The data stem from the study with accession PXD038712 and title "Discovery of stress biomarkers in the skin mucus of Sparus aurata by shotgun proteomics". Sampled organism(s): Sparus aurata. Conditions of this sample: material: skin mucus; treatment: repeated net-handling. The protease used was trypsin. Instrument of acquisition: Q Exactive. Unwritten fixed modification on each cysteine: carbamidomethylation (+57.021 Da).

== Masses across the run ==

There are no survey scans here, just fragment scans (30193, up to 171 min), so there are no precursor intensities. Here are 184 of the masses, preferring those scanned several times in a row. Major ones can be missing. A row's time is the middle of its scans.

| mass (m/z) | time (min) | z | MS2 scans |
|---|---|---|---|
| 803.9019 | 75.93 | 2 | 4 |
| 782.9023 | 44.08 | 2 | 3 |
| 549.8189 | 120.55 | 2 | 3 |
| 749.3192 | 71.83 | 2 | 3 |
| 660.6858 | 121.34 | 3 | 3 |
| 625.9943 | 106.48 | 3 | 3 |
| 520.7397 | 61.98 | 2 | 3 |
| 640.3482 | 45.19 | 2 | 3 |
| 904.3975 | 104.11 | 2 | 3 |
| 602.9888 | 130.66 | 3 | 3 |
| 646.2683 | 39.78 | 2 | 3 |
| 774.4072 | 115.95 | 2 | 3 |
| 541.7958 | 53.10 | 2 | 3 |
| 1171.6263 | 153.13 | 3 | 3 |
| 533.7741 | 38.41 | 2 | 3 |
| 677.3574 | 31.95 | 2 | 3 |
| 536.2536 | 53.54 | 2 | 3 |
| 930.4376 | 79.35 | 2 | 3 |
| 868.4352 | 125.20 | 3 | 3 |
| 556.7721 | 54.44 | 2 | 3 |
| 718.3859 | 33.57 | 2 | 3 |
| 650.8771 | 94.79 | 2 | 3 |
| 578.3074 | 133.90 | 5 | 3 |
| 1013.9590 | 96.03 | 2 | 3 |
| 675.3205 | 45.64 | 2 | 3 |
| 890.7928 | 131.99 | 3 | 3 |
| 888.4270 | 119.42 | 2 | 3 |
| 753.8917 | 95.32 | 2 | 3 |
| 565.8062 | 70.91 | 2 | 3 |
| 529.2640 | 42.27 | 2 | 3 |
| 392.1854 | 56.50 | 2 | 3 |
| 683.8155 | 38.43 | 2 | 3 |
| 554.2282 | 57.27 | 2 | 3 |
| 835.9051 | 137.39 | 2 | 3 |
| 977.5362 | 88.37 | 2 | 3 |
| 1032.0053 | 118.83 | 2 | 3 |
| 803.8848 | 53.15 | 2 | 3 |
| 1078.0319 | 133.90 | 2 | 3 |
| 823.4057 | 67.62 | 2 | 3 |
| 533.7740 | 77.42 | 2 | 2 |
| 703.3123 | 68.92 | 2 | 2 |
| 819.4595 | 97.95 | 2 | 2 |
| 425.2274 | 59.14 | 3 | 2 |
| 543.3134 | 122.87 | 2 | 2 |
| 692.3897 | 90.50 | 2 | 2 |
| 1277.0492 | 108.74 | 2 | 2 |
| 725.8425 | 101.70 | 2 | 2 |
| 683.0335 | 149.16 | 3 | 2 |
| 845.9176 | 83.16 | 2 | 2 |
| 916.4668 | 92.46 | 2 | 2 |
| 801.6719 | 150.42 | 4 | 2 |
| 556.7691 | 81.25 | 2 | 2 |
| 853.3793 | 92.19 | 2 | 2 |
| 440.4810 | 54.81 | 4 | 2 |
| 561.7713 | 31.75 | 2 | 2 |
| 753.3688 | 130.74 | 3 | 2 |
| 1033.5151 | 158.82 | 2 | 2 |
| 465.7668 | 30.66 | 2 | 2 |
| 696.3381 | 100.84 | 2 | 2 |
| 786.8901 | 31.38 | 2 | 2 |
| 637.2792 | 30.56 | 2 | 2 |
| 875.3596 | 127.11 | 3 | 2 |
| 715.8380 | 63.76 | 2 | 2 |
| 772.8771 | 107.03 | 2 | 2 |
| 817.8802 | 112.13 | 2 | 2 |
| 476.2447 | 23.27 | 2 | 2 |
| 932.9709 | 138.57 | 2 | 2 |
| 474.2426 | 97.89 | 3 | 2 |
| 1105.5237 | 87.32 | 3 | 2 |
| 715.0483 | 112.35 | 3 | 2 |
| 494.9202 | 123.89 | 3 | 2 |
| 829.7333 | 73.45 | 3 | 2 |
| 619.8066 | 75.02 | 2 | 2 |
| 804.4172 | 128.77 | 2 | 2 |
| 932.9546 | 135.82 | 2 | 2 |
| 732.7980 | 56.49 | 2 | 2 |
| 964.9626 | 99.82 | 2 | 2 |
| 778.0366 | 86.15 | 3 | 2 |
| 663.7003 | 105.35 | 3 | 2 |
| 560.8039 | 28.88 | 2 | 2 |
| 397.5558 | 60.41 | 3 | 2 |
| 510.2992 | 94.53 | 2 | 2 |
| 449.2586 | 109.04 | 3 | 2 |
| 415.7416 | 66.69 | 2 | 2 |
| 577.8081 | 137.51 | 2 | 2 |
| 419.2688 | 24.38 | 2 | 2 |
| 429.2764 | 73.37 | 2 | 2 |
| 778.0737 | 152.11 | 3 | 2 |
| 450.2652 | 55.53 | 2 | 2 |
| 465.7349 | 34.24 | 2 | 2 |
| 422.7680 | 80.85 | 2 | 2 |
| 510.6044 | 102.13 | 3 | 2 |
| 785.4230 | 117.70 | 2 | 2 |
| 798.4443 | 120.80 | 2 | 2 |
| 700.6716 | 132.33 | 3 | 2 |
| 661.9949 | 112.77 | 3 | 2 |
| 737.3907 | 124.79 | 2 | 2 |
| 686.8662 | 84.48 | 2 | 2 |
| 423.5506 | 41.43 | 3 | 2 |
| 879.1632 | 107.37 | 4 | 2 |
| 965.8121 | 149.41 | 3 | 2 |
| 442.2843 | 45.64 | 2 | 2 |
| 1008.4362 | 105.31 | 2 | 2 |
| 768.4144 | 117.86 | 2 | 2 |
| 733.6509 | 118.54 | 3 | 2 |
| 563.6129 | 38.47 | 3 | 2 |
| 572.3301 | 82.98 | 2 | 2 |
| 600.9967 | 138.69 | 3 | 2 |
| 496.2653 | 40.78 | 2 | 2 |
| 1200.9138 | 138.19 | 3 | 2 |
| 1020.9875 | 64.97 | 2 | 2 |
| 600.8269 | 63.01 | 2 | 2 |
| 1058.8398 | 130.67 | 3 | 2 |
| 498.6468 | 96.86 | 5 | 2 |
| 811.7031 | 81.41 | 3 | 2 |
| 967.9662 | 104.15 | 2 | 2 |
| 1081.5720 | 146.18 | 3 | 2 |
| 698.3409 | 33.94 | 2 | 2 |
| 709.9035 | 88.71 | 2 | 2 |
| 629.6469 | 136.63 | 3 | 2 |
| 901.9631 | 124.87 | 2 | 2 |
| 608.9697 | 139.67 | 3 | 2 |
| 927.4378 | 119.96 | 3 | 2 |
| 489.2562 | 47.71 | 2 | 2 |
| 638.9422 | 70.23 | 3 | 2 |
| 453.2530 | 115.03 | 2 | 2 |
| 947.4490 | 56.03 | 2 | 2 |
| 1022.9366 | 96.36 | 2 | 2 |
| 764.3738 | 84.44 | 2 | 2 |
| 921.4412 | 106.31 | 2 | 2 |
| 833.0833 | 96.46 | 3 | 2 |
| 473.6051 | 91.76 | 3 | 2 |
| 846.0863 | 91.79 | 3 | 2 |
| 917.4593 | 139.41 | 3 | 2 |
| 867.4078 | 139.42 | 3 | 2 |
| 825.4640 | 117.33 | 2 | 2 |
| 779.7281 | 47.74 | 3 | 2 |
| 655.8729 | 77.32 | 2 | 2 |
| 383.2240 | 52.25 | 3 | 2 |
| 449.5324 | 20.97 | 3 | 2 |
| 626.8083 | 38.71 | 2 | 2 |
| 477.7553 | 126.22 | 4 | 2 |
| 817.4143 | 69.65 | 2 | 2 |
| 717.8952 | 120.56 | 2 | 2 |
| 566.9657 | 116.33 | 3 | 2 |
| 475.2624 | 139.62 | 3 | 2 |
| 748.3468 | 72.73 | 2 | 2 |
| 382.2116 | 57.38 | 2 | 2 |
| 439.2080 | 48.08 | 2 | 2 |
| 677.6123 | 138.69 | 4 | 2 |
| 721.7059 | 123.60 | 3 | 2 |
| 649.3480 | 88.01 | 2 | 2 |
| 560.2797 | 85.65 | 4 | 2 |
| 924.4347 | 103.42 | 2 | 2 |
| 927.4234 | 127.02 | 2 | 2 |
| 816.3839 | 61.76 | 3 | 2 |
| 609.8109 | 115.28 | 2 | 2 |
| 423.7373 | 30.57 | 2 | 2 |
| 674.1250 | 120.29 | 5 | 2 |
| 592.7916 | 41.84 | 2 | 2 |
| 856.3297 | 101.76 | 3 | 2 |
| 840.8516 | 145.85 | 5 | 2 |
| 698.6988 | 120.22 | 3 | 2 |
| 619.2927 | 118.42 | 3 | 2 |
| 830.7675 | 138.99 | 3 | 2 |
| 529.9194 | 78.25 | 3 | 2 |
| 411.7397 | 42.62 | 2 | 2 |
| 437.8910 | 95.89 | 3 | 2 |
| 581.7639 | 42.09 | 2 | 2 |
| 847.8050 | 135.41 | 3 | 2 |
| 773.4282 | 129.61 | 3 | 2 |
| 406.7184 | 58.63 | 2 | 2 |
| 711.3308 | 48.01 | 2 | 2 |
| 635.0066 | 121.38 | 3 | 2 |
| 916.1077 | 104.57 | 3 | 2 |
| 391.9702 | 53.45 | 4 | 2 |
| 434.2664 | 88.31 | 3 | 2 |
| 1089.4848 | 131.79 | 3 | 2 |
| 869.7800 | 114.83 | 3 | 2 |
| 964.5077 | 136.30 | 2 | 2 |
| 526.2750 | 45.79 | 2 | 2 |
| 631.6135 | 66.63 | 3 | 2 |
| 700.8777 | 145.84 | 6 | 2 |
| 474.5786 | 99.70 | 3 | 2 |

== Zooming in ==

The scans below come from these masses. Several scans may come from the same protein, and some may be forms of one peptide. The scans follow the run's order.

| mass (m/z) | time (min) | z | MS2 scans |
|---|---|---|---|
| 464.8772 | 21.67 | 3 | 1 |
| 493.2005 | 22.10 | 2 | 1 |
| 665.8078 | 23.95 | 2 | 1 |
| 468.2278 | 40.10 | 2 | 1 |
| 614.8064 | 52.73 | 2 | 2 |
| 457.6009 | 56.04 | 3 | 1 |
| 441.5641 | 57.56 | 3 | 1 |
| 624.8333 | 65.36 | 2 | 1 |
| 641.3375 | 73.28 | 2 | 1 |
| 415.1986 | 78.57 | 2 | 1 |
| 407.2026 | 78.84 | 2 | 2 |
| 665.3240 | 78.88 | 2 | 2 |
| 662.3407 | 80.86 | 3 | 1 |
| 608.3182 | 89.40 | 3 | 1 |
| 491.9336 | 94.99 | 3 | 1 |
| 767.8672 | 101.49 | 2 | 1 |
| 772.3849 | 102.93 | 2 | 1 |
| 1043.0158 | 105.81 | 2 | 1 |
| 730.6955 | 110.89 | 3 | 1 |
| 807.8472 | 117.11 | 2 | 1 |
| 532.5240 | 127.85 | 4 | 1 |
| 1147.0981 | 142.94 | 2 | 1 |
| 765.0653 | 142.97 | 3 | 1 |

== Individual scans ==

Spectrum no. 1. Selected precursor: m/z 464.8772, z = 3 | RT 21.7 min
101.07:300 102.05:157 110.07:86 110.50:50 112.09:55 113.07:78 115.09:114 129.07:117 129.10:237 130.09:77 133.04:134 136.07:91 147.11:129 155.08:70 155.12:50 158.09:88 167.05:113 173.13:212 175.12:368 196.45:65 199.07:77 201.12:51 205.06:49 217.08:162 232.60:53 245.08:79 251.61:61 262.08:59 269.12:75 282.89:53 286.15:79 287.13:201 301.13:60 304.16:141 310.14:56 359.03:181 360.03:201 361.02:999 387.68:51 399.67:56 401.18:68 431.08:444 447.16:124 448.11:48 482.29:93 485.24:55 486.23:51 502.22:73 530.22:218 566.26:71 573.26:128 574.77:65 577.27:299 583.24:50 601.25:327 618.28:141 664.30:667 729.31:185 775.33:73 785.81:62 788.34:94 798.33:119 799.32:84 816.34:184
Peak assignments:
- y1 +R, 175.12
- y2 +E, 304.16
- y3 2+ +C, 232.60
- y4 +I, 577.27
- y5 +S, 664.30
- y9 2+, 574.77
- b2 +DE, 245.08
- b3 +R, 401.18
- b4 +E, 530.22
- b5 +A, 601.25
- b5 2+, 301.13
- b6 +Q, 729.31
- b7 +S, 816.34
- y1-NH3, 158.09
- y2-H2O, 286.15
- y2-NH3, 287.13
- y3-NH3, 447.16
- y6-NH3, 775.33
- y6-H2O 2+, 387.68
- y9-NH3 2+, 566.26
- b5-H2O, 583.24
- b7-H2O, 798.33
- b7-NH3, 799.32
- b7-H2O 2+, 399.67
- a2, 217.08
- a4, 502.22
- a5, 573.26
- a7, 788.34
- internal SI-CO, 173.13
- internal SI, 201.12
- internal REAQ, 485.24
- internal EREA, 486.23
- imm Q, 101.07
- imm E, 102.05
- imm R-NH3, 112.09
- imm C(cam), 133.04
Interpretation: DEREAQSICER
How sure: 99%
Not ruled out: none close
Protein: AP complex subunit beta (AP2B1, A0A671WDN0)

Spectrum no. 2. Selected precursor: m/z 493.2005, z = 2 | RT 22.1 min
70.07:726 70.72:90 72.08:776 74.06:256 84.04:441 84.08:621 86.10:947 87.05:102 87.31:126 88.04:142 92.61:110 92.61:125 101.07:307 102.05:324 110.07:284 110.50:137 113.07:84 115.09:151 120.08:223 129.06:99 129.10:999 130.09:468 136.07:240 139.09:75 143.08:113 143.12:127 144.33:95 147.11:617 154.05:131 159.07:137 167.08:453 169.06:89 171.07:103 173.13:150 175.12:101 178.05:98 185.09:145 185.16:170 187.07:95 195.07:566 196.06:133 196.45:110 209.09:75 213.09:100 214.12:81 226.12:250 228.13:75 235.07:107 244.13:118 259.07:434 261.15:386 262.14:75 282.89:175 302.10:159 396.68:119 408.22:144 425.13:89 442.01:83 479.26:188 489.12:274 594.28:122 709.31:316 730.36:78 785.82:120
Peak assignments:
- y1 +K, 147.11
- y2 +N, 261.15
- y3 +F, 408.22
- y4 +A, 479.26
- y5 +D, 594.28
- y6 +D, 709.31
- y1-H2O, 129.10
- y1-NH3, 130.09
- y2-NH3, 244.13
- b2-CH4SO, 213.09
- b2-H2O, 259.07
- b4-H2O, 489.12
- a1, 102.05
- internal DDA, 302.10
- imm E-H2O, 84.04
- imm K-NH3, 84.08
- imm N, 87.05
- imm D, 88.04
- imm F, 120.08
Interpretation: EM[Oxidation]DDAFNK
How sure: 99%
Not ruled out: none close
Protein: Sulfotransferase (sult6b1, A0A671W982)

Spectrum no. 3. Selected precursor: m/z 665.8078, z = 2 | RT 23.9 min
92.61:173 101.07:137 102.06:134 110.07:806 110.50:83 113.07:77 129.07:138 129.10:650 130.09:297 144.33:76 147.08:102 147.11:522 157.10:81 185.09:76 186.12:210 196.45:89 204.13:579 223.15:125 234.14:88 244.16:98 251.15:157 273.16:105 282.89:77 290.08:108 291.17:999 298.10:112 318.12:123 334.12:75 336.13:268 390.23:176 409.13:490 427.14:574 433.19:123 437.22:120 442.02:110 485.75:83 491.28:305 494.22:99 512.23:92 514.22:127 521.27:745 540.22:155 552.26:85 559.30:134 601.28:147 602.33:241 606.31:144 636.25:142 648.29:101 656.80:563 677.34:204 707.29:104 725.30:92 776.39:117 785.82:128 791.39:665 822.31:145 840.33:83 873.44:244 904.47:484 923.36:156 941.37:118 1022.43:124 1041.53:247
Peak assignments:
- y1 +K, 147.11
- y2 +G, 204.13
- y3 +S, 291.17
- y4 +V, 390.23
- y5 +T, 491.28
- y6 +D, 606.31
- y7 +A, 677.34
- y8 +N, 791.39
- y9 +L, 904.47
- y10 +H, 1041.53
- y10 2+, 521.27
- y11 2+ +C, 601.28
- b2 +EC, 290.08
- b3 +H, 427.14
- b4 +L, 540.22
- b6 +NA, 725.30
- b7 +D, 840.33
- b8 +T, 941.37
- y1-H2O, 129.10
- y1-NH3, 130.09
- y2-H2O, 186.12
- y3-H2O, 273.16
- b3-H2O, 409.13
- b5-H2O, 636.25
- b6-H2O, 707.29
- b7-H2O, 822.31
- b8-H2O, 923.36
- b9-H2O, 1022.43
- a1, 102.06
- a4, 512.23
- precursor-H2O 2+, 656.80
- internal HL-CO, 223.15
- internal HL, 251.15
- internal CH, 298.10
- imm H, 110.07
Interpretation: ECHLNADTVSGK
How sure: 99%
Not ruled out: none close
Protein: AP complex subunit beta (AP2B1, A0A671WDN0)

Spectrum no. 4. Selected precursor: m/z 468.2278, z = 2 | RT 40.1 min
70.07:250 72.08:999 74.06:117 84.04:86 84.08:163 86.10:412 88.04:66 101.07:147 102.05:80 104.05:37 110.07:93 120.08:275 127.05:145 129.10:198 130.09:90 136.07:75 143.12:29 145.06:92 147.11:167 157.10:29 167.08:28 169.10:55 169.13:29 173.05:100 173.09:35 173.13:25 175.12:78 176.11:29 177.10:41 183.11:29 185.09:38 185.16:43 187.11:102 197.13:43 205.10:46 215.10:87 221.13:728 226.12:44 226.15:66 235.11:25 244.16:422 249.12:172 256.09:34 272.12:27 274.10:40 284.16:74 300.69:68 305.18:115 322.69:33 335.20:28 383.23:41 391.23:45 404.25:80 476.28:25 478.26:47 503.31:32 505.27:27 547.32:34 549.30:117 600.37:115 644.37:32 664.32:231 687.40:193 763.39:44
Peak assignments:
- y1 +K, 147.11
- y2 +P, 244.16
- y3 +F, 391.23
- y4 +S, 478.26
- y5 +A, 549.30
- y6 +D, 664.32
- y7 +V, 763.39
- b2 +GD, 173.05
- b3 +V, 272.12
- y1-H2O, 129.10
- y1-NH3, 130.09
- y2-H2O, 226.15
- a2, 145.06
- internal DAS-H2O, 256.09
- internal DAS, 274.10
- imm P, 70.07
- imm V, 72.08
- imm K-NH3, 84.08
- imm D, 88.04
- imm F, 120.08
Interpretation: GDVDASFPK
How sure: 99%
Not ruled out: none close
Protein: AHNAK nucleoprotein (AHNAK, A0A671VWS5)

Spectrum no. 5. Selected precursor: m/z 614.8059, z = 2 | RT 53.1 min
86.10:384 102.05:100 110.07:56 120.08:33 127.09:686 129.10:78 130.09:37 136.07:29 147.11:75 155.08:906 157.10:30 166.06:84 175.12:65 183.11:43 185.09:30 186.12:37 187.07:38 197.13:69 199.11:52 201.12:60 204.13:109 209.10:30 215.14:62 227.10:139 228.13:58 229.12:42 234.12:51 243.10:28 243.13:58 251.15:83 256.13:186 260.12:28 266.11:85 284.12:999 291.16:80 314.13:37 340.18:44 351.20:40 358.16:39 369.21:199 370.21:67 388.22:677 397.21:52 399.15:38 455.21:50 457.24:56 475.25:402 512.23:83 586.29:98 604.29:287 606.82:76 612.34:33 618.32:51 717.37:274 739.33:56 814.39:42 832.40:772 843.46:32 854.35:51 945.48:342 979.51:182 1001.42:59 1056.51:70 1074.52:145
Peak assignments:
- y1 +K, 147.11
- y2 +G, 204.13
- y3 +S, 291.16
- y4 +P, 388.22
- y5 +S, 475.25
- y6 +E, 604.29
- y7 +I, 717.37
- y8 +D, 832.40
- y9 +I, 945.48
- y10 +E, 1074.52
- y11 2+ +P, 586.29
- b2 +GP, 155.08
- b3 +E, 284.12
- b4 +I, 397.21
- b5 +D, 512.23
- y1-H2O, 129.10
- y1-NH3, 130.09
- y2-H2O, 186.12
- y4-H2O, 370.21
- y5-H2O, 457.24
- y8-H2O, 814.39
- y10-H2O, 1056.51
- b3-H2O, 266.11
- a2, 127.09
- a3, 256.13
- a4, 369.21
- internal SP-CO, 157.10
- internal SP, 185.09
- internal PE-CO, 199.11
- internal ID-CO, 201.12
- internal EI-CO, 215.14
- internal PE, 227.10
- internal ID, 229.12
- internal EI, 243.13
- internal ESP, 314.13
- internal PEI, 340.18
- internal EID, 358.16
- internal PEID, 455.21
- imm L/I, 86.10
- imm E, 102.05
Interpretation: GPEIDIESPSGK
How sure: 99%
Not ruled out: none close
Protein: AHNAK nucleoprotein (AHNAK, A0A671VWS5)

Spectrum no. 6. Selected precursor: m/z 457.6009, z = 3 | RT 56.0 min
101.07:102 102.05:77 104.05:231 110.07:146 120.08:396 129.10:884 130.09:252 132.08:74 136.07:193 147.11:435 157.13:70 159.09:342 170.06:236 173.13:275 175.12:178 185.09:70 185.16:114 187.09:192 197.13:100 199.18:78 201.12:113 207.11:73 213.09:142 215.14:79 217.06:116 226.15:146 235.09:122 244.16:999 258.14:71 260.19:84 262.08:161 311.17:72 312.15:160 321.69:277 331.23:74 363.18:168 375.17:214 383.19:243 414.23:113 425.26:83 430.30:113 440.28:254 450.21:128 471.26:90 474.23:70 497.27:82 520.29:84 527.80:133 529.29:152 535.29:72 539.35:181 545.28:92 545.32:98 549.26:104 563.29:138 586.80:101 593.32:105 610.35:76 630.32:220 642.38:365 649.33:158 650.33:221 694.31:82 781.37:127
Peak assignments:
- y1 +K, 147.11
- y2 +I, 260.19
- y3 +A, 331.23
- y4 +V, 430.30
- y5 +D, 545.32
- y6 +P, 642.38
- y6 2+, 321.69
- b4, 414.23
- y1-H2O, 129.10
- y1-NH3, 130.09
- b6-H2O, 610.35
Interpretation: IKGDITTPDVAIK
How sure: 99%
Not ruled out: none close
Protein: AHNAK nucleoprotein (AHNAK, A0A671VWS5)
Likely also present: M[Oxidation]NIVPVPK/2 at m/z 457.26, with y2 244.16, b2 262.08, b3 375.17, y4 440.28, b4 474.23, y5 539.35

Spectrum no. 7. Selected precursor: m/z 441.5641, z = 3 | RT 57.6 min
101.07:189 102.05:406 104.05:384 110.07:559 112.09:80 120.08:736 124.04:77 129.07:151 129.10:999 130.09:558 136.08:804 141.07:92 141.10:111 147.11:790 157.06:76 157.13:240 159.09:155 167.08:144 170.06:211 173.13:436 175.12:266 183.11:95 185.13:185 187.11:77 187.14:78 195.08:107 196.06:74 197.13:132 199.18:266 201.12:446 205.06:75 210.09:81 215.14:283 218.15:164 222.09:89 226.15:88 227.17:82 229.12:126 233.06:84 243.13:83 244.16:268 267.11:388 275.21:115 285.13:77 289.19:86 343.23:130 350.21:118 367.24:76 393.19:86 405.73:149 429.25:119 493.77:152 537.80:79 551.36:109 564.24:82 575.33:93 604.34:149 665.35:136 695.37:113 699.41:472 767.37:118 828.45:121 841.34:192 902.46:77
Peak assignments:
- y1 +K, 147.11
- y6, 699.41
- y6 2+, 350.21
- y7 +E, 828.45
- y1-H2O, 129.10
- y1-NH3, 130.09
- y7-H2O 2+, 405.73
- a2, 267.11
- imm E, 102.05
- imm M, 104.05
- imm R-NH3, 112.09
- imm Y, 136.08
Interpretation: MYSIEPADRLK
How sure: 90%
Not ruled out: none close
Protein: Ubiquitin-like modifier-activating enzyme 6 (UBA6, A0A671UEJ7)

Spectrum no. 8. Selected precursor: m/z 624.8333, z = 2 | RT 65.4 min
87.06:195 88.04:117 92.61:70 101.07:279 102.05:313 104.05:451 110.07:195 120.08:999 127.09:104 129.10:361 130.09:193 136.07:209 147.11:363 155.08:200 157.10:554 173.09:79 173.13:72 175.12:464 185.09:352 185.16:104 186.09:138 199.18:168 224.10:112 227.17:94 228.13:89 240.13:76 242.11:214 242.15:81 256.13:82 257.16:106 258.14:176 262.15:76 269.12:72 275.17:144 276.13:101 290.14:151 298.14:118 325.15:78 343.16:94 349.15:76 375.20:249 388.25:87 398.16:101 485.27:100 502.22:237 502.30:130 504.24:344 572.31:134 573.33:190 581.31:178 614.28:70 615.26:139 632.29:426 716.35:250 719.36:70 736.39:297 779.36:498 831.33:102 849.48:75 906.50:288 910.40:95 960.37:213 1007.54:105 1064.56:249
Peak assignments:
- y1 +K, 147.11
- y2 +Q, 275.17
- y3 +L, 388.25
- y4 +N, 502.30
- y5 +A, 573.33
- y6 +Y, 736.39
- y7 +L, 849.48
- y8 +G, 906.50
- y9 +T, 1007.54
- y10 +G, 1064.56
- y11 2+ +P, 581.31
- b2 +SP, 185.09
- b3 +G, 242.11
- b4 +T, 343.16
- y1-H2O, 129.10
- y1-NH3, 130.09
- y2-H2O, 257.16
- y2-NH3, 258.14
- y4-NH3, 485.27
- y6-NH3, 719.36
- y11-H2O 2+, 572.31
- b3-H2O, 224.10
- b4-H2O, 325.15
- a2, 157.10
- internal PGT, 256.13
- internal YAN, 349.15
- imm N, 87.06
- imm Q, 101.07
- imm Y, 136.07
Interpretation: SPGTGLYANLQK
How sure: 99%
Not ruled out: none close
Protein: NAD-dependent protein deacetylase (SIRT2, A0A1P7XN06)

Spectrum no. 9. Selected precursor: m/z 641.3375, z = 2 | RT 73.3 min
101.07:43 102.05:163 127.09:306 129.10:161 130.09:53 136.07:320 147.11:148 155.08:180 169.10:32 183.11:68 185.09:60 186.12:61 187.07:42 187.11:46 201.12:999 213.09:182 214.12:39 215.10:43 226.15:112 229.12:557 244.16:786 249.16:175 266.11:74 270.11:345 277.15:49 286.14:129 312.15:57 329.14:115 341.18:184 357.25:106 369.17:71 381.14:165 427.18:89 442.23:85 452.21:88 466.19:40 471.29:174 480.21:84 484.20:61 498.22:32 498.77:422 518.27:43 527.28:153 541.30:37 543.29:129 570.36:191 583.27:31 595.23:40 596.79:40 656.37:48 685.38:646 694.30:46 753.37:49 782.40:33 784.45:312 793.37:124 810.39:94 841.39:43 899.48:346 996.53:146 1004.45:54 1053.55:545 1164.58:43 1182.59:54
Peak assignments:
- y1 +K, 147.11
- y2 +P, 244.16
- y3 +L, 357.25
- y4 +N, 471.29
- y5 +V, 570.36
- y6 +D, 685.38
- y7 +V, 784.45
- y8 +D, 899.48
- y9 +P, 996.53
- y9 2+, 498.77
- y10 +G, 1053.55
- y10 2+, 527.28
- y11 +E, 1182.59
- b2 +VE, 229.12
- b3 +G, 286.14
- b5 +PD, 498.22
- y1-H2O, 129.10
- y1-NH3, 130.09
- y2-H2O, 226.15
- y10-H2O 2+, 518.27
- y11-H2O, 1164.58
- b5-H2O, 480.21
- b7-H2O, 694.30
- b8-H2O, 793.37
- a2, 201.12
- internal GP-CO, 127.09
- internal GP, 155.08
- internal PD-CO, 185.09
- internal VN-CO, 186.12
- internal EG, 187.07
- internal DV-CO, 187.11
- internal PD, 213.09
- internal VN, 214.12
- internal DV, 215.10
- internal GPD, 270.11
- internal PDV, 312.15
- internal DVN, 329.14
- internal GPDV, 369.17
- internal PDVD, 427.18
- internal DVNL, 442.23
- imm E, 102.05
Interpretation: VEGPDVDVNLPK
How sure: 99%
Not ruled out: none close
Protein: AHNAK nucleoprotein (AHNAK, A0A671VWS5)

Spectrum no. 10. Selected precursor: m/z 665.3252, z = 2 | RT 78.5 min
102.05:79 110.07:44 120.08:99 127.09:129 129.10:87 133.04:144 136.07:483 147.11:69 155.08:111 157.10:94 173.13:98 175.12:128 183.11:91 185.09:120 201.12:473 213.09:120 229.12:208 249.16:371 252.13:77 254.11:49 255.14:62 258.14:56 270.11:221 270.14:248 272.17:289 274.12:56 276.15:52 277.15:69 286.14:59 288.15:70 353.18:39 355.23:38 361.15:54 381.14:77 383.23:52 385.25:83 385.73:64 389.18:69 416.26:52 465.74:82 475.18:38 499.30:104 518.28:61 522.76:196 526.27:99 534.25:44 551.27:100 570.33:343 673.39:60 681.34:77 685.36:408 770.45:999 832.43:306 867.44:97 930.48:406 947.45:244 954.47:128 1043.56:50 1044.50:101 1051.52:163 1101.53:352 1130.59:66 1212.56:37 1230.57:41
Peak assignments:
- y1 +R, 175.12
- y2 +P, 272.17
- y3 +L, 385.25
- y4 +N, 499.30
- y5 +A, 570.33
- y6 +D, 685.36
- y7 +F, 832.43
- y8 +D, 947.45
- y9 +P, 1044.50
- y9 2+, 522.76
- y10 +G, 1101.53
- y10 2+, 551.27
- y11 +E, 1230.57
- b2 +VE, 229.12
- b3 +G, 286.14
- y2-NH3, 255.14
- y11-H2O, 1212.56
- a2, 201.12
- a3, 258.14
- internal GPD, 270.11
- internal PDFD, 475.18
- imm E, 102.05
- imm F, 120.08
Interpretation: VEGPDFDANLPR
How sure: 99%
Not ruled out: none close
Protein: AHNAK nucleoprotein (AHNAK, A0A671VWS5)

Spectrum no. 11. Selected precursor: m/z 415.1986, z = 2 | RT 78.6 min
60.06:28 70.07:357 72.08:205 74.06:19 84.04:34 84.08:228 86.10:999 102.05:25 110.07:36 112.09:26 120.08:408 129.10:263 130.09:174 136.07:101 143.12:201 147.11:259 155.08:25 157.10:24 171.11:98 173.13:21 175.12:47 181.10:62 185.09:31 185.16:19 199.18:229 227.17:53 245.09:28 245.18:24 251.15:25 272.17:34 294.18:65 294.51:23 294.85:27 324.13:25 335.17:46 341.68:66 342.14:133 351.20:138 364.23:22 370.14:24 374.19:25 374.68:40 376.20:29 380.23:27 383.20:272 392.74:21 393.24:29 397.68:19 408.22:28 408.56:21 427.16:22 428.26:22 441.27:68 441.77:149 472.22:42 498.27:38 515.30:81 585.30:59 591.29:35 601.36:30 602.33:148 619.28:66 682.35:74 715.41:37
Peak assignments:
- y1 +K, 147.11
- y2 +F, 294.18
- y3 +G, 351.20
- y4 +F, 498.27
- y5 +S, 585.30
- y6 +P, 682.35
- y6 2+, 341.68
- b2 +M[Oxidation]P, 245.09
- y1-H2O, 129.10
- y1-NH3, 130.09
- b2-CH4SO, 181.10
- b5-CH4SO, 472.22
- b6-CH4SO, 619.28
- precursor-CH4SO 2+, 383.20
- imm P, 70.07
- imm K-NH3, 84.08
- imm F, 120.08
Interpretation: M[Oxidation]PSFGFK
How sure: 99%
Not ruled out: none close
Protein: AHNAK nucleoprotein (AHNAK, A0A671VWS5)

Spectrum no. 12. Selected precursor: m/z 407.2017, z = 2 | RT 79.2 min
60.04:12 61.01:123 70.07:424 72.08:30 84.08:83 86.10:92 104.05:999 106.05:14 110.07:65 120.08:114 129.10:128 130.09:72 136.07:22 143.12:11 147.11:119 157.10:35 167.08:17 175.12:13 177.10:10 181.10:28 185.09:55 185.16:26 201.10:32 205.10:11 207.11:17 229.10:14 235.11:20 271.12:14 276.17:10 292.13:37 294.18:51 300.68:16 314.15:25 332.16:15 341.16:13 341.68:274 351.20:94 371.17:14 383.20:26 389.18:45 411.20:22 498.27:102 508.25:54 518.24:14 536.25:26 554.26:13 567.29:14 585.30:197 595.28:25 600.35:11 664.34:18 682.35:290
Against scan 11, the neutral mass is about 15.99 Da lighter. Recurring here: that scan's y1, y2, y3, y4, y5, y6 and y6 2+. Shifted by that mass: scan 11's b2 to 229.10.
Peak assignments:
- y1 +K, 147.11
- y2 +F, 294.18
- y3 +G, 351.20
- y4 +F, 498.27
- y5 +S, 585.30
- y6 +P, 682.35
- y6 2+, 341.68
- b2 +MP, 229.10
- y1-H2O, 129.10
- y1-NH3, 130.09
- y2-H2O, 276.17
- y5-H2O, 567.29
- y6-H2O, 664.34
- a2, 201.10
- internal PS-CO, 157.10
- internal PS-H2O, 167.08
- internal FG-CO, 177.10
- internal PS, 185.09
- internal FG, 205.10
- internal SF-CO, 207.11
- internal SF, 235.11
- internal SFG, 292.13
- internal PSF-H2O, 314.15
- internal PSF, 332.16
- internal PSFG, 389.18
- internal PSFGF, 536.25
- imm S, 60.04
- imm P, 70.07
- imm K-NH3, 84.08
- imm M, 104.05
- imm F, 120.08
Interpretation: MPSFGFK
How sure: 99%
Not ruled out: none close
Protein: AHNAK nucleoprotein (AHNAK, A0A671VWS5)

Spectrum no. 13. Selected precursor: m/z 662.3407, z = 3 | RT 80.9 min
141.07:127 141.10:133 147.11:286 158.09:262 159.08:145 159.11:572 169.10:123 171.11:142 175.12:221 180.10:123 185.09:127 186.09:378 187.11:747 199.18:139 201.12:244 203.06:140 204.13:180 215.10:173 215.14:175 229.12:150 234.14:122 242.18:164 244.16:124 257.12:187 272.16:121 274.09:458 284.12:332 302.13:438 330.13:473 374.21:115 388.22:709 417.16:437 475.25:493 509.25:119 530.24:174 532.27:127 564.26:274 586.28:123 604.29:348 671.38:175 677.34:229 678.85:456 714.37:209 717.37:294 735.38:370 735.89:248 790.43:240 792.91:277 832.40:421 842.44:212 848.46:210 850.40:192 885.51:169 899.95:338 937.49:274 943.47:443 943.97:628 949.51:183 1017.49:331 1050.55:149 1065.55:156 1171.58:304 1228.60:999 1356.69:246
Relative to scan 5, the neutral mass is about 756.40 Da heavier. The peaks in common include scan 5's y1, y2, y4, y5, y6, y7 and y8.
Peak assignments:
- y1 +K, 147.11
- y2 +G, 204.13
- y4 +PS, 388.22
- y5 +S, 475.25
- y6 +E, 604.29
- y7 +I, 717.37
- y8 +D, 832.40
- y11 +PEI, 1171.58
- y12 +G, 1228.60
- y13 +K, 1356.69
- y13 2+, 678.85
- y15 2+ +DI, 792.91
- y16 2+ +V, 842.44
- y17 2+ +D, 899.95
- y18 2+ +S, 943.47
- b2 +VS, 187.11
- b3 +D, 302.13
- y6-H2O, 586.28
- b2-H2O, 169.10
- b3-H2O, 284.12
- a2, 159.11
- internal SP, 185.09
- internal DI-CO, 201.12
- internal SD, 203.06
- internal DV, 215.10
- internal DI, 229.12
- internal IK, 242.18
- internal DVD, 330.13
- internal SDVD, 417.16
- y18 2+ 13C, 943.97
Interpretation: VSDVDIKGPEIDIESPSGK
How sure: 99%
Not ruled out: none close
Protein: AHNAK nucleoprotein (AHNAK, A0A671VWS5)

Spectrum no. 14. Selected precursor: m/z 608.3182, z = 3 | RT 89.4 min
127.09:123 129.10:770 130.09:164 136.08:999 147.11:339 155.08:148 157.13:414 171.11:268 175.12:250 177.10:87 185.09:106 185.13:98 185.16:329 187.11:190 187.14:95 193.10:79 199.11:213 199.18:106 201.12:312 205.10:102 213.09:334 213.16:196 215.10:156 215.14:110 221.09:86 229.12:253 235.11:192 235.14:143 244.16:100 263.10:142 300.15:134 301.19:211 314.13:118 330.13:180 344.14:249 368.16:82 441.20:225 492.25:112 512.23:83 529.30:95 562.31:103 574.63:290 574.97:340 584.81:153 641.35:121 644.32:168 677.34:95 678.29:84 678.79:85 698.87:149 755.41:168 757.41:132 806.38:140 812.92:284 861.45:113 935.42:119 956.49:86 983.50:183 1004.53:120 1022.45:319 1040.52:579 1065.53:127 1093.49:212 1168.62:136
Peak assignments:
- y1 +K, 147.11
- y2 +P, 244.16
- y3 +G, 301.19
- y5 +VE, 529.30
- y6 +D, 644.32
- y7 +I, 757.41
- y9 +PE, 983.50
- y9 2+, 492.25
- y10 +G, 1040.52
- y11 +K, 1168.62
- y11 2+, 584.81
- y12 2+ +I, 641.35
- y13 2+ +D, 698.87
- y14 2+ +L, 755.41
- y15 2+ +D, 812.92
- y16 2+ +P, 861.45
- y16 3+, 574.63
- b2 +TP, 199.11
- b3 +D, 314.13
- y1-H2O, 129.10
- y1-NH3, 130.09
- a2, 171.11
- internal DLD, 344.14
- internal PDLD, 441.20
- y16 3+ 13C, 574.97
Interpretation: TPDLDIKGPEIDVEGPK
How sure: 99%
Not ruled out: none close
Protein: AHNAK nucleoprotein (AHNAK, A0A671VWS5)

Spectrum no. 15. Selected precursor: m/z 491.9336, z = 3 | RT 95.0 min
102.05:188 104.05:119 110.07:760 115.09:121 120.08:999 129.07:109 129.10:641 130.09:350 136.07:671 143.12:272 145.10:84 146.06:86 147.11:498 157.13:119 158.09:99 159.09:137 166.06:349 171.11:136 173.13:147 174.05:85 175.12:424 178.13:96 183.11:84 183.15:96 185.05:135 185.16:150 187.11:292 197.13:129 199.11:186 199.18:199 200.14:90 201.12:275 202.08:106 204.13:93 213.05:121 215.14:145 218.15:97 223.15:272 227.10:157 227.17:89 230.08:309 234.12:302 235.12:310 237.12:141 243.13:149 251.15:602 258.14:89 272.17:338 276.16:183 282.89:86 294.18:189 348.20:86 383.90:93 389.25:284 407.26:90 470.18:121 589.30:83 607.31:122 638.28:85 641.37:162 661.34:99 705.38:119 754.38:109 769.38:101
Peak assignments:
- y1 +K, 147.11
- y2 +F, 294.18
- y3 +I, 407.26
- y3 2+, 204.13
- y5 +PH, 641.37
- b2 +LH, 251.15
- b3 +P, 348.20
- y1-H2O, 129.10
- y1-NH3, 130.09
- a2, 223.15
- internal PEQD, 470.18
- imm E, 102.05
- imm H, 110.07
- imm F, 120.08
Interpretation: LHPEQDLPHIFK
How sure: 99%
Not ruled out: none close
Protein: NLR family, CARD domain containing 3-like (nlrc3l, A0A671VG48)

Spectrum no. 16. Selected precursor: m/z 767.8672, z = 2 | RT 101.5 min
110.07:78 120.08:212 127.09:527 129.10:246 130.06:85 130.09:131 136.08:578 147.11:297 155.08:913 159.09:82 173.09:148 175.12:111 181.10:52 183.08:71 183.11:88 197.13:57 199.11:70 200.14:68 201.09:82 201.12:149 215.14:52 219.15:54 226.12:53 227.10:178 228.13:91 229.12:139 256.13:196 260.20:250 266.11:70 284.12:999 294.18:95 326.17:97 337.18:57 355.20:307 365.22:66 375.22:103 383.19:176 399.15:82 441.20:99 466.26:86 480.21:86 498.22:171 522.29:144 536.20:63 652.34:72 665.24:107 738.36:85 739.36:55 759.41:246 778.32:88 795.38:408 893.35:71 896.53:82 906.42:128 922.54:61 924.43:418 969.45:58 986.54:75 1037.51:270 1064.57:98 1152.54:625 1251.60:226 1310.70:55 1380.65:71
Peak assignments:
- y1 +K, 147.11
- y2 +I, 260.20
- y3 +D, 375.22
- y4 +F, 522.29
- y6 +SE, 738.36
- y7 +G, 795.38
- y8 +E, 924.43
- y9 +I, 1037.51
- y10 +D, 1152.54
- y11 +V, 1251.60
- y12 +E, 1380.65
- y13 2+ +P, 739.36
- b2 +GP, 155.08
- b3 +E, 284.12
- b4 +V, 383.19
- b5 +D, 498.22
- y1-H2O, 129.10
- y1-NH3, 130.09
- y8-H2O, 906.42
- b3-H2O, 266.11
- b5-H2O, 480.21
- a2, 127.09
- a3, 256.13
- a4, 355.20
- internal PE-CO, 199.11
- internal EV-CO, 201.12
- internal PE, 227.10
- internal EV, 229.12
- internal PEV, 326.17
- internal PEVD, 441.20
- imm F, 120.08
Interpretation: GPEVDIEGSEFDIK
How sure: 99%
Not ruled out: none close
Protein: AHNAK nucleoprotein (AHNAK, A0A671VWS5)

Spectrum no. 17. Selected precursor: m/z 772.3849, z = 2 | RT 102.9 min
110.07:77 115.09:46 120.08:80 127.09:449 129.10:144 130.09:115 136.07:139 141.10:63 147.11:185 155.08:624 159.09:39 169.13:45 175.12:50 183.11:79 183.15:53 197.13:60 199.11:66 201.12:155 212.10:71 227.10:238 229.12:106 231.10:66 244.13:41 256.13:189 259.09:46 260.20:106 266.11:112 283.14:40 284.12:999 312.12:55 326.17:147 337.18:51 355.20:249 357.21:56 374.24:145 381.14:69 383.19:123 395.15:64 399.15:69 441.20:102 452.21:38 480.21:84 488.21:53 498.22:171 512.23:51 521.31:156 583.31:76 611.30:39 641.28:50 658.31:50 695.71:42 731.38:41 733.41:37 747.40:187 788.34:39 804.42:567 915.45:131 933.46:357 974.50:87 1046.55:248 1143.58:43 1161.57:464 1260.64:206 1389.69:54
Peak assignments:
- y1 +K, 147.11
- y2 +I, 260.20
- y3 +N, 374.24
- y4 +F, 521.31
- y6 +PE, 747.40
- y7 +G, 804.42
- y8 +E, 933.46
- y9 +I, 1046.55
- y10 +D, 1161.57
- y11 +V, 1260.64
- y12 +E, 1389.69
- b2 +GP, 155.08
- b3 +E, 284.12
- b4 +V, 383.19
- b5 +D, 498.22
- b6 +I, 611.30
- y1-H2O, 129.10
- y1-NH3, 130.09
- y3-NH3, 357.21
- y8-H2O, 915.45
- b3-H2O, 266.11
- b5-H2O, 480.21
- a2, 127.09
- a3, 256.13
- a4, 355.20
- a6, 583.31
- internal PE-CO, 199.11
- internal EV-CO, 201.12
- internal PE, 227.10
- internal EV, 229.12
- internal PEV, 326.17
- internal PEVD, 441.20
- internal PEFN, 488.21
- imm F, 120.08
Interpretation: GPEVDIEGPEFNIK
How sure: 99%
Not ruled out: none close
Protein: AHNAK nucleoprotein (AHNAK, A0A671VWS5)

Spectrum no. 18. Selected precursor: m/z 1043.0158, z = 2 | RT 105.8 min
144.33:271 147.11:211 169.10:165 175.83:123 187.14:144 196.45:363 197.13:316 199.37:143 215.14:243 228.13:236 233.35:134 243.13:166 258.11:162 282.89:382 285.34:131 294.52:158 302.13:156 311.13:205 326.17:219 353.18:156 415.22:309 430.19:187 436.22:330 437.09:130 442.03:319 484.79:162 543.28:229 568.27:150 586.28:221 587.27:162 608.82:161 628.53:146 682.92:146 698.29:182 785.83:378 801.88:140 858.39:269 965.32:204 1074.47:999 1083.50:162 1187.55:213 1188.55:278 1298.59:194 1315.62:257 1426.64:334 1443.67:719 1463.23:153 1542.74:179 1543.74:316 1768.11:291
Peak assignments:
- y1 +K, 147.11
- y4 +SAM, 436.22
- y8, 858.39
- y10 +SE, 1074.47
- y11 +I, 1187.55
- y12 +Q, 1315.62
- y13 +Q, 1443.67
- y14 +V, 1542.74
- b2 +LT, 215.14
- b4 +EA, 415.22
- b5 +Q, 543.28
- y12-NH3, 1298.59
- y13-NH3, 1426.64
- b2-H2O, 197.13
- b3-H2O, 326.17
- a2, 187.14
- internal QV, 228.13
- internal TEA, 302.13
- internal TEAQ, 430.19
- y11 13C, 1188.55
- y14 13C, 1543.74
Interpretation: LTEAQVQQISESSTFSAMK
How sure: 99%
Not ruled out: none close
Protein: Sulfotransferase (sult6b1, A0A671W982)

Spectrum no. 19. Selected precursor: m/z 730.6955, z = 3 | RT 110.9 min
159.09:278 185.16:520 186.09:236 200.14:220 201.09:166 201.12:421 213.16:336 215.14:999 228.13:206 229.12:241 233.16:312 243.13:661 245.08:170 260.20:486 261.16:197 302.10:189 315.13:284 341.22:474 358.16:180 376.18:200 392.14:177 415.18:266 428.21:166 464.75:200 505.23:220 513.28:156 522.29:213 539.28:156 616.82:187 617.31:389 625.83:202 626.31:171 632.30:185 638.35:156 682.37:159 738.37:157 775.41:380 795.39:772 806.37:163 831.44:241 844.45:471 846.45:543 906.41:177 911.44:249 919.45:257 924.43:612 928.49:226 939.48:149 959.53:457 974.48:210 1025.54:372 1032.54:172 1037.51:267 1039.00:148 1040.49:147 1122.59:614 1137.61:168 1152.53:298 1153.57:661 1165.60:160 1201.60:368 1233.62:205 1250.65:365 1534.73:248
Against scan 16, this peptide measures about 655.34 Da heavier. Recurring here: scan 16's y2, y4, y6, y7, y8, y9 and y10. Shifted by that mass: that scan's b3 to 939.48 (b9 here), b5 to 1153.57 (b11 here).
Peak assignments:
- y2 +IK, 260.20
- y4 +FD, 522.29
- y6 +SE, 738.37
- y7 +G, 795.39
- y8 +E, 924.43
- y9 +I, 1037.51
- y10 +D, 1152.53
- y11 2+ +V, 626.31
- y14 +GPE, 1534.73
- y18 2+, 974.48
- y19 2+ +E, 1039.00
- b2 +IE, 243.13
- b4 +GD, 415.18
- b9, 939.48
- b11 +VD, 1153.57
- y8-H2O, 906.41
- b6-H2O, 638.35
- a2, 215.14
- internal EGD, 302.10
- internal DIE, 358.16
- internal FDI, 376.18
- internal EFD, 392.14
- internal EFDI, 505.23
Interpretation: IEGDLKGPEVDIEGSEFDIK
How sure: 99%
Not ruled out: none close
Protein: AHNAK nucleoprotein (AHNAK, A0A671VWS5)

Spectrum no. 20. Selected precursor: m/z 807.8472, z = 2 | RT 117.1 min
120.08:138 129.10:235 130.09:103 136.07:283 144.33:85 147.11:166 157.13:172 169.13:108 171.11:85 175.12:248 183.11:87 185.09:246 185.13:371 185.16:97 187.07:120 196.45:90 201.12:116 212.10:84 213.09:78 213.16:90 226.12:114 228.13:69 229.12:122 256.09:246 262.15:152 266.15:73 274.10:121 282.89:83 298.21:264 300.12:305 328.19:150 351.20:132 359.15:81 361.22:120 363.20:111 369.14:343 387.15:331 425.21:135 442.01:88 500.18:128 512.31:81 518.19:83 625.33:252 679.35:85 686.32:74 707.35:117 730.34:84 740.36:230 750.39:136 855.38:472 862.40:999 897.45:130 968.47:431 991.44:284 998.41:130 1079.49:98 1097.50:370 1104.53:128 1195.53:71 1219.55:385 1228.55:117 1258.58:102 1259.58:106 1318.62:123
Peak assignments:
- y1 +R, 175.12
- y2 +S, 262.15
- y3 +Y, 425.21
- y5 +SL, 625.33
- y6 +D, 740.36
- y7 +D, 855.38
- y8 +I, 968.47
- y9 +E, 1097.50
- y10 +M, 1228.55
- b2 +[Acetyl]-AA, 185.09
- b3 +D, 300.12
- b4 +S, 387.15
- b5 +M, 518.19
- y9-H2O, 1079.49
- b4-H2O, 369.14
- b5-H2O, 500.18
- a4, 359.15
- internal ADS-H2O, 256.09
- internal ADS, 274.10
- imm Y, 136.07
Interpretation: [Acetyl]-AADSMEIDDSLYSR
How sure: 90%
Not ruled out: none close
Protein: Ubiquitin-like modifier-activating enzyme 6 (UBA6, A0A671UEJ7)
Likely also present: ALLVDLEPGTMDSVR/2 at m/z 808.42, with b2 185.13, b3 298.21, y3 361.22, b5 512.31, y8 862.40, y9 991.44, y10 1104.53, y11 1219.55, y12 1318.62

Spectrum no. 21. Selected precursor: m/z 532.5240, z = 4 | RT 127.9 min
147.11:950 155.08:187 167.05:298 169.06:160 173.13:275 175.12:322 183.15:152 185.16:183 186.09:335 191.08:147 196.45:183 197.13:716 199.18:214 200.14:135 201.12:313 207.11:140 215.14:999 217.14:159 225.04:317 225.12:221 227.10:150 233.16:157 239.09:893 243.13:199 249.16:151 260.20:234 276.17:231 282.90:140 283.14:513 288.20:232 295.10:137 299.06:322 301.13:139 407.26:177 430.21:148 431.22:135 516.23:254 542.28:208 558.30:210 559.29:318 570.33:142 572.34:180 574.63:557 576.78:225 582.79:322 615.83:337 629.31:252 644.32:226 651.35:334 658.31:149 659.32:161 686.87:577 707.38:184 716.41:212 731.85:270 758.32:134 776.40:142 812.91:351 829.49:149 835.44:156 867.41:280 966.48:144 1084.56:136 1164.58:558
Peak assignments:
- y1 +K, 147.11
- y2 +I, 260.20
- y3 +F, 407.26
- y4 +Y, 570.33
- y5 +H, 707.38
- y6 +C, 867.41
- y7 +V, 966.48
- y9 +PT, 1164.58
- y9 2+, 582.79
- y13 2+, 812.91
- y13 3+, 542.28
- y14 3+ +P, 574.63
- y14 4+, 431.22
- b2 +EL, 243.13
- b2-H2O, 225.12
- a2, 215.14
- internal PGQ, 283.14
- internal PGQF, 430.21
- internal PGQFK, 558.30
- internal PTVCHY, 758.32
Interpretation: ELYPGQFKPTVCHYFIK
How sure: 99%
Not ruled out: none close
Protein: NAD-dependent protein deacetylase (SIRT2, A0A1P7XN06)

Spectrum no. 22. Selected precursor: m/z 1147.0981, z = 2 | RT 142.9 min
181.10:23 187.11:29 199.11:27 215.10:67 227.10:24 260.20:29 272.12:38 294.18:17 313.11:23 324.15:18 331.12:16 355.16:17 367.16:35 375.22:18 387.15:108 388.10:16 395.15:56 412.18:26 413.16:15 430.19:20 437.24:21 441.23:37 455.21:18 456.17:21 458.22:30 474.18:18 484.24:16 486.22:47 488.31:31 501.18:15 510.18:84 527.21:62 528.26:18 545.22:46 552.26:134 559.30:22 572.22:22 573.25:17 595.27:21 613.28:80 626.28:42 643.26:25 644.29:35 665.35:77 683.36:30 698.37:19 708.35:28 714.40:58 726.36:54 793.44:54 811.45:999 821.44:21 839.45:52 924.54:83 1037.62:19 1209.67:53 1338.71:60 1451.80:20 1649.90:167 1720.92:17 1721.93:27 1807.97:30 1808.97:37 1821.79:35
Peak assignments:
- y2 +IK, 260.20
- y3 +D, 375.22
- y4 +L, 488.31
- y6 +PE, 714.40
- y7 +P, 811.45
- y8 +I, 924.54
- y9 +I, 1037.62
- y11 +GD, 1209.67
- y12 +E, 1338.71
- y13 +I, 1451.80
- y15 +PT, 1649.90
- y16 +A, 1720.92
- y17 +S, 1807.97
- b3 +GDV, 272.12
- b4 +D, 387.15
- b5 +V, 486.22
- b6 +S, 573.25
- b7 +A, 644.29
- y7-H2O, 793.44
- b7-H2O, 626.28
- a5, 458.22
- internal PT-H2O, 181.10
- internal VS, 187.11
- internal PT, 199.11
- internal DV, 215.10
- internal PE, 227.10
- internal PPE, 324.15
- internal IPPE, 437.24
- internal PTIE, 441.23
- internal PELD, 455.21
- internal PPELD, 552.26
- internal PTIEGD, 613.28
- internal PPELDI, 665.35
- y16 13C, 1721.93
- y17 13C, 1808.97
Interpretation: GDVDVSAPTIEGDIIPPELDIK
How sure: 99%
Not ruled out: none close
Protein: AHNAK nucleoprotein (AHNAK, A0A671VWS5)

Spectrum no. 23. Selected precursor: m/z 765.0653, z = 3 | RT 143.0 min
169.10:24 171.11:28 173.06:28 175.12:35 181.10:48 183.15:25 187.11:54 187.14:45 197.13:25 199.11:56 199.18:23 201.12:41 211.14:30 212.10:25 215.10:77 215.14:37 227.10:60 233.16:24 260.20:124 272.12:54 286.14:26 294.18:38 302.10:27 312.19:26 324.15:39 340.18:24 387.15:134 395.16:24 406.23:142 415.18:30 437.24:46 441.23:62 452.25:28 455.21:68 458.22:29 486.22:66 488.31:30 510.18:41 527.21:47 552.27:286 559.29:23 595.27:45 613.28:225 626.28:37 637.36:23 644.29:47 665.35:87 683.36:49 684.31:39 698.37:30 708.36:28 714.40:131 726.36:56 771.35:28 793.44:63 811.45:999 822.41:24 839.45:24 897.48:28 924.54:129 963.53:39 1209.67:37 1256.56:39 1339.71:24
The same neutral mass as scan 22, in a different charge state and at about the same time. Shared peaks include scan 22's b5, b7, y2, y4, y6, y7, y8 and y11.
Peak assignments:
- y2 +IK, 260.20
- y4 +LD, 488.31
- y6 +PE, 714.40
- y7 +P, 811.45
- y7 2+, 406.23
- y8 +I, 924.54
- y11 +GDI, 1209.67
- b2 +GD, 173.06
- b3 +V, 272.12
- b4 +D, 387.15
- b5 +V, 486.22
- b7 +SA, 644.29
- b13, 1256.56
- y7-H2O, 793.44
- b7-H2O, 626.28
- a5, 458.22
- internal AP, 169.10
- internal PT-CO, 171.11
- internal PT-H2O, 181.10
- internal IP-CO, 183.15
- internal VS, 187.11
- internal TI-CO, 187.14
- internal TI-H2O, 197.13
- internal PT, 199.11
- internal IP, 211.14
- internal DV, 215.10
- internal TI, 215.14
- internal PE, 227.10
- internal GDI, 286.14
- internal PTI-H2O, 294.18
- internal EGD, 302.10
- internal PTI, 312.19
- internal PPE, 324.15
- internal PEL, 340.18
- internal IEGD, 415.18
- internal IPPE, 437.24
- internal PTIE, 441.23
- internal PELD, 455.21
- internal PPELD, 552.27
- internal PTIEGD, 613.28
- internal PPELDI, 665.35
Interpretation: GDVDVSAPTIEGDIIPPELDIK
How sure: 99%
Not ruled out: none close
Protein: AHNAK nucleoprotein (AHNAK, A0A671VWS5)

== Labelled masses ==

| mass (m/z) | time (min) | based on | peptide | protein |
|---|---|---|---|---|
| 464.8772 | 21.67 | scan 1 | DEREAQSICER | AP2B1 |
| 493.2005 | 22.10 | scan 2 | EM[Oxidation]DDAFNK | sult6b1 |
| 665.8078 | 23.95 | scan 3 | ECHLNADTVSGK | AP2B1 |
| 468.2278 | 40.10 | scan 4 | GDVDASFPK | AHNAK |
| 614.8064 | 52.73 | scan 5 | GPEIDIESPSGK | AHNAK |
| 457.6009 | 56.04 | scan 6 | IKGDITTPDVAIK | AHNAK |
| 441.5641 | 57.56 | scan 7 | MYSIEPADRLK | UBA6 |
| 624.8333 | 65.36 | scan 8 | SPGTGLYANLQK | SIRT2 |
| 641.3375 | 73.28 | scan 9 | VEGPDVDVNLPK | AHNAK |
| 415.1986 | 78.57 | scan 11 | M[Oxidation]PSFGFK | AHNAK |
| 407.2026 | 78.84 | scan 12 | MPSFGFK | AHNAK |
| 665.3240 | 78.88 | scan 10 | VEGPDFDANLPR | AHNAK |
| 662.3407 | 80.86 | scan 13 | VSDVDIKGPEIDIESPSGK | AHNAK |
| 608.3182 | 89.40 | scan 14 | TPDLDIKGPEIDVEGPK | AHNAK |
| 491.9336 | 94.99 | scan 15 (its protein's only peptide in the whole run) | LHPEQDLPHIFK | nlrc3l (rests on one peptide) |
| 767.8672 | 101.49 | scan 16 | GPEVDIEGSEFDIK | AHNAK |
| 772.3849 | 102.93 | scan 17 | GPEVDIEGPEFNIK | AHNAK |
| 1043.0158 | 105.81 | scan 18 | LTEAQVQQISESSTFSAMK | sult6b1 |
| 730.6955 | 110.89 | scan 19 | IEGDLKGPEVDIEGSEFDIK | AHNAK |
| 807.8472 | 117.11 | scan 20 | [Acetyl]-AADSMEIDDSLYSR | UBA6 |
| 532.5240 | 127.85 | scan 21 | ELYPGQFKPTVCHYFIK | SIRT2 |
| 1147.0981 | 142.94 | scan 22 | GDVDVSAPTIEGDIIPPELDIK | AHNAK |
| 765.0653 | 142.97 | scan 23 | GDVDVSAPTIEGDIIPPELDIK | AHNAK |

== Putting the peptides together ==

- Scans 1 and 3: 2 peptides of AP complex subunit beta (AP2B1, A0A671WDN0). These scans cover residues 233-243 and 872-883 of its 953 residues.
- Scans 2 and 18: 2 peptides of Sulfotransferase (sult6b1, A0A671W982). These scans cover residues 224-242 and 275-282 of its 300 residues.
- Scans 4, 5, 6, 9, 10, 11, 12, 13, 14, 16, 17, 19, 22 and 23: 12 peptides of AHNAK nucleoprotein (AHNAK, A0A671VWS5). These scans cover residues 841-862, 1945-1953, 2073-2092, 2105-2111, 2259-2270, 2591-2602, 3597-3615, 3662-3675, 5768-5779, 5786-5802 and 6013-6025 of its 6582 residues.
- Scans 7 and 20: 2 peptides of Ubiquitin-like modifier-activating enzyme 6 (UBA6, A0A671UEJ7). These scans cover residues 2-15 and 832-842 of its 1014 residues.
- Scans 8 and 21: 2 peptides of NAD-dependent protein deacetylase (SIRT2, A0A1P7XN06). These scans cover residues 98-109 and 137-153 of its 383 residues.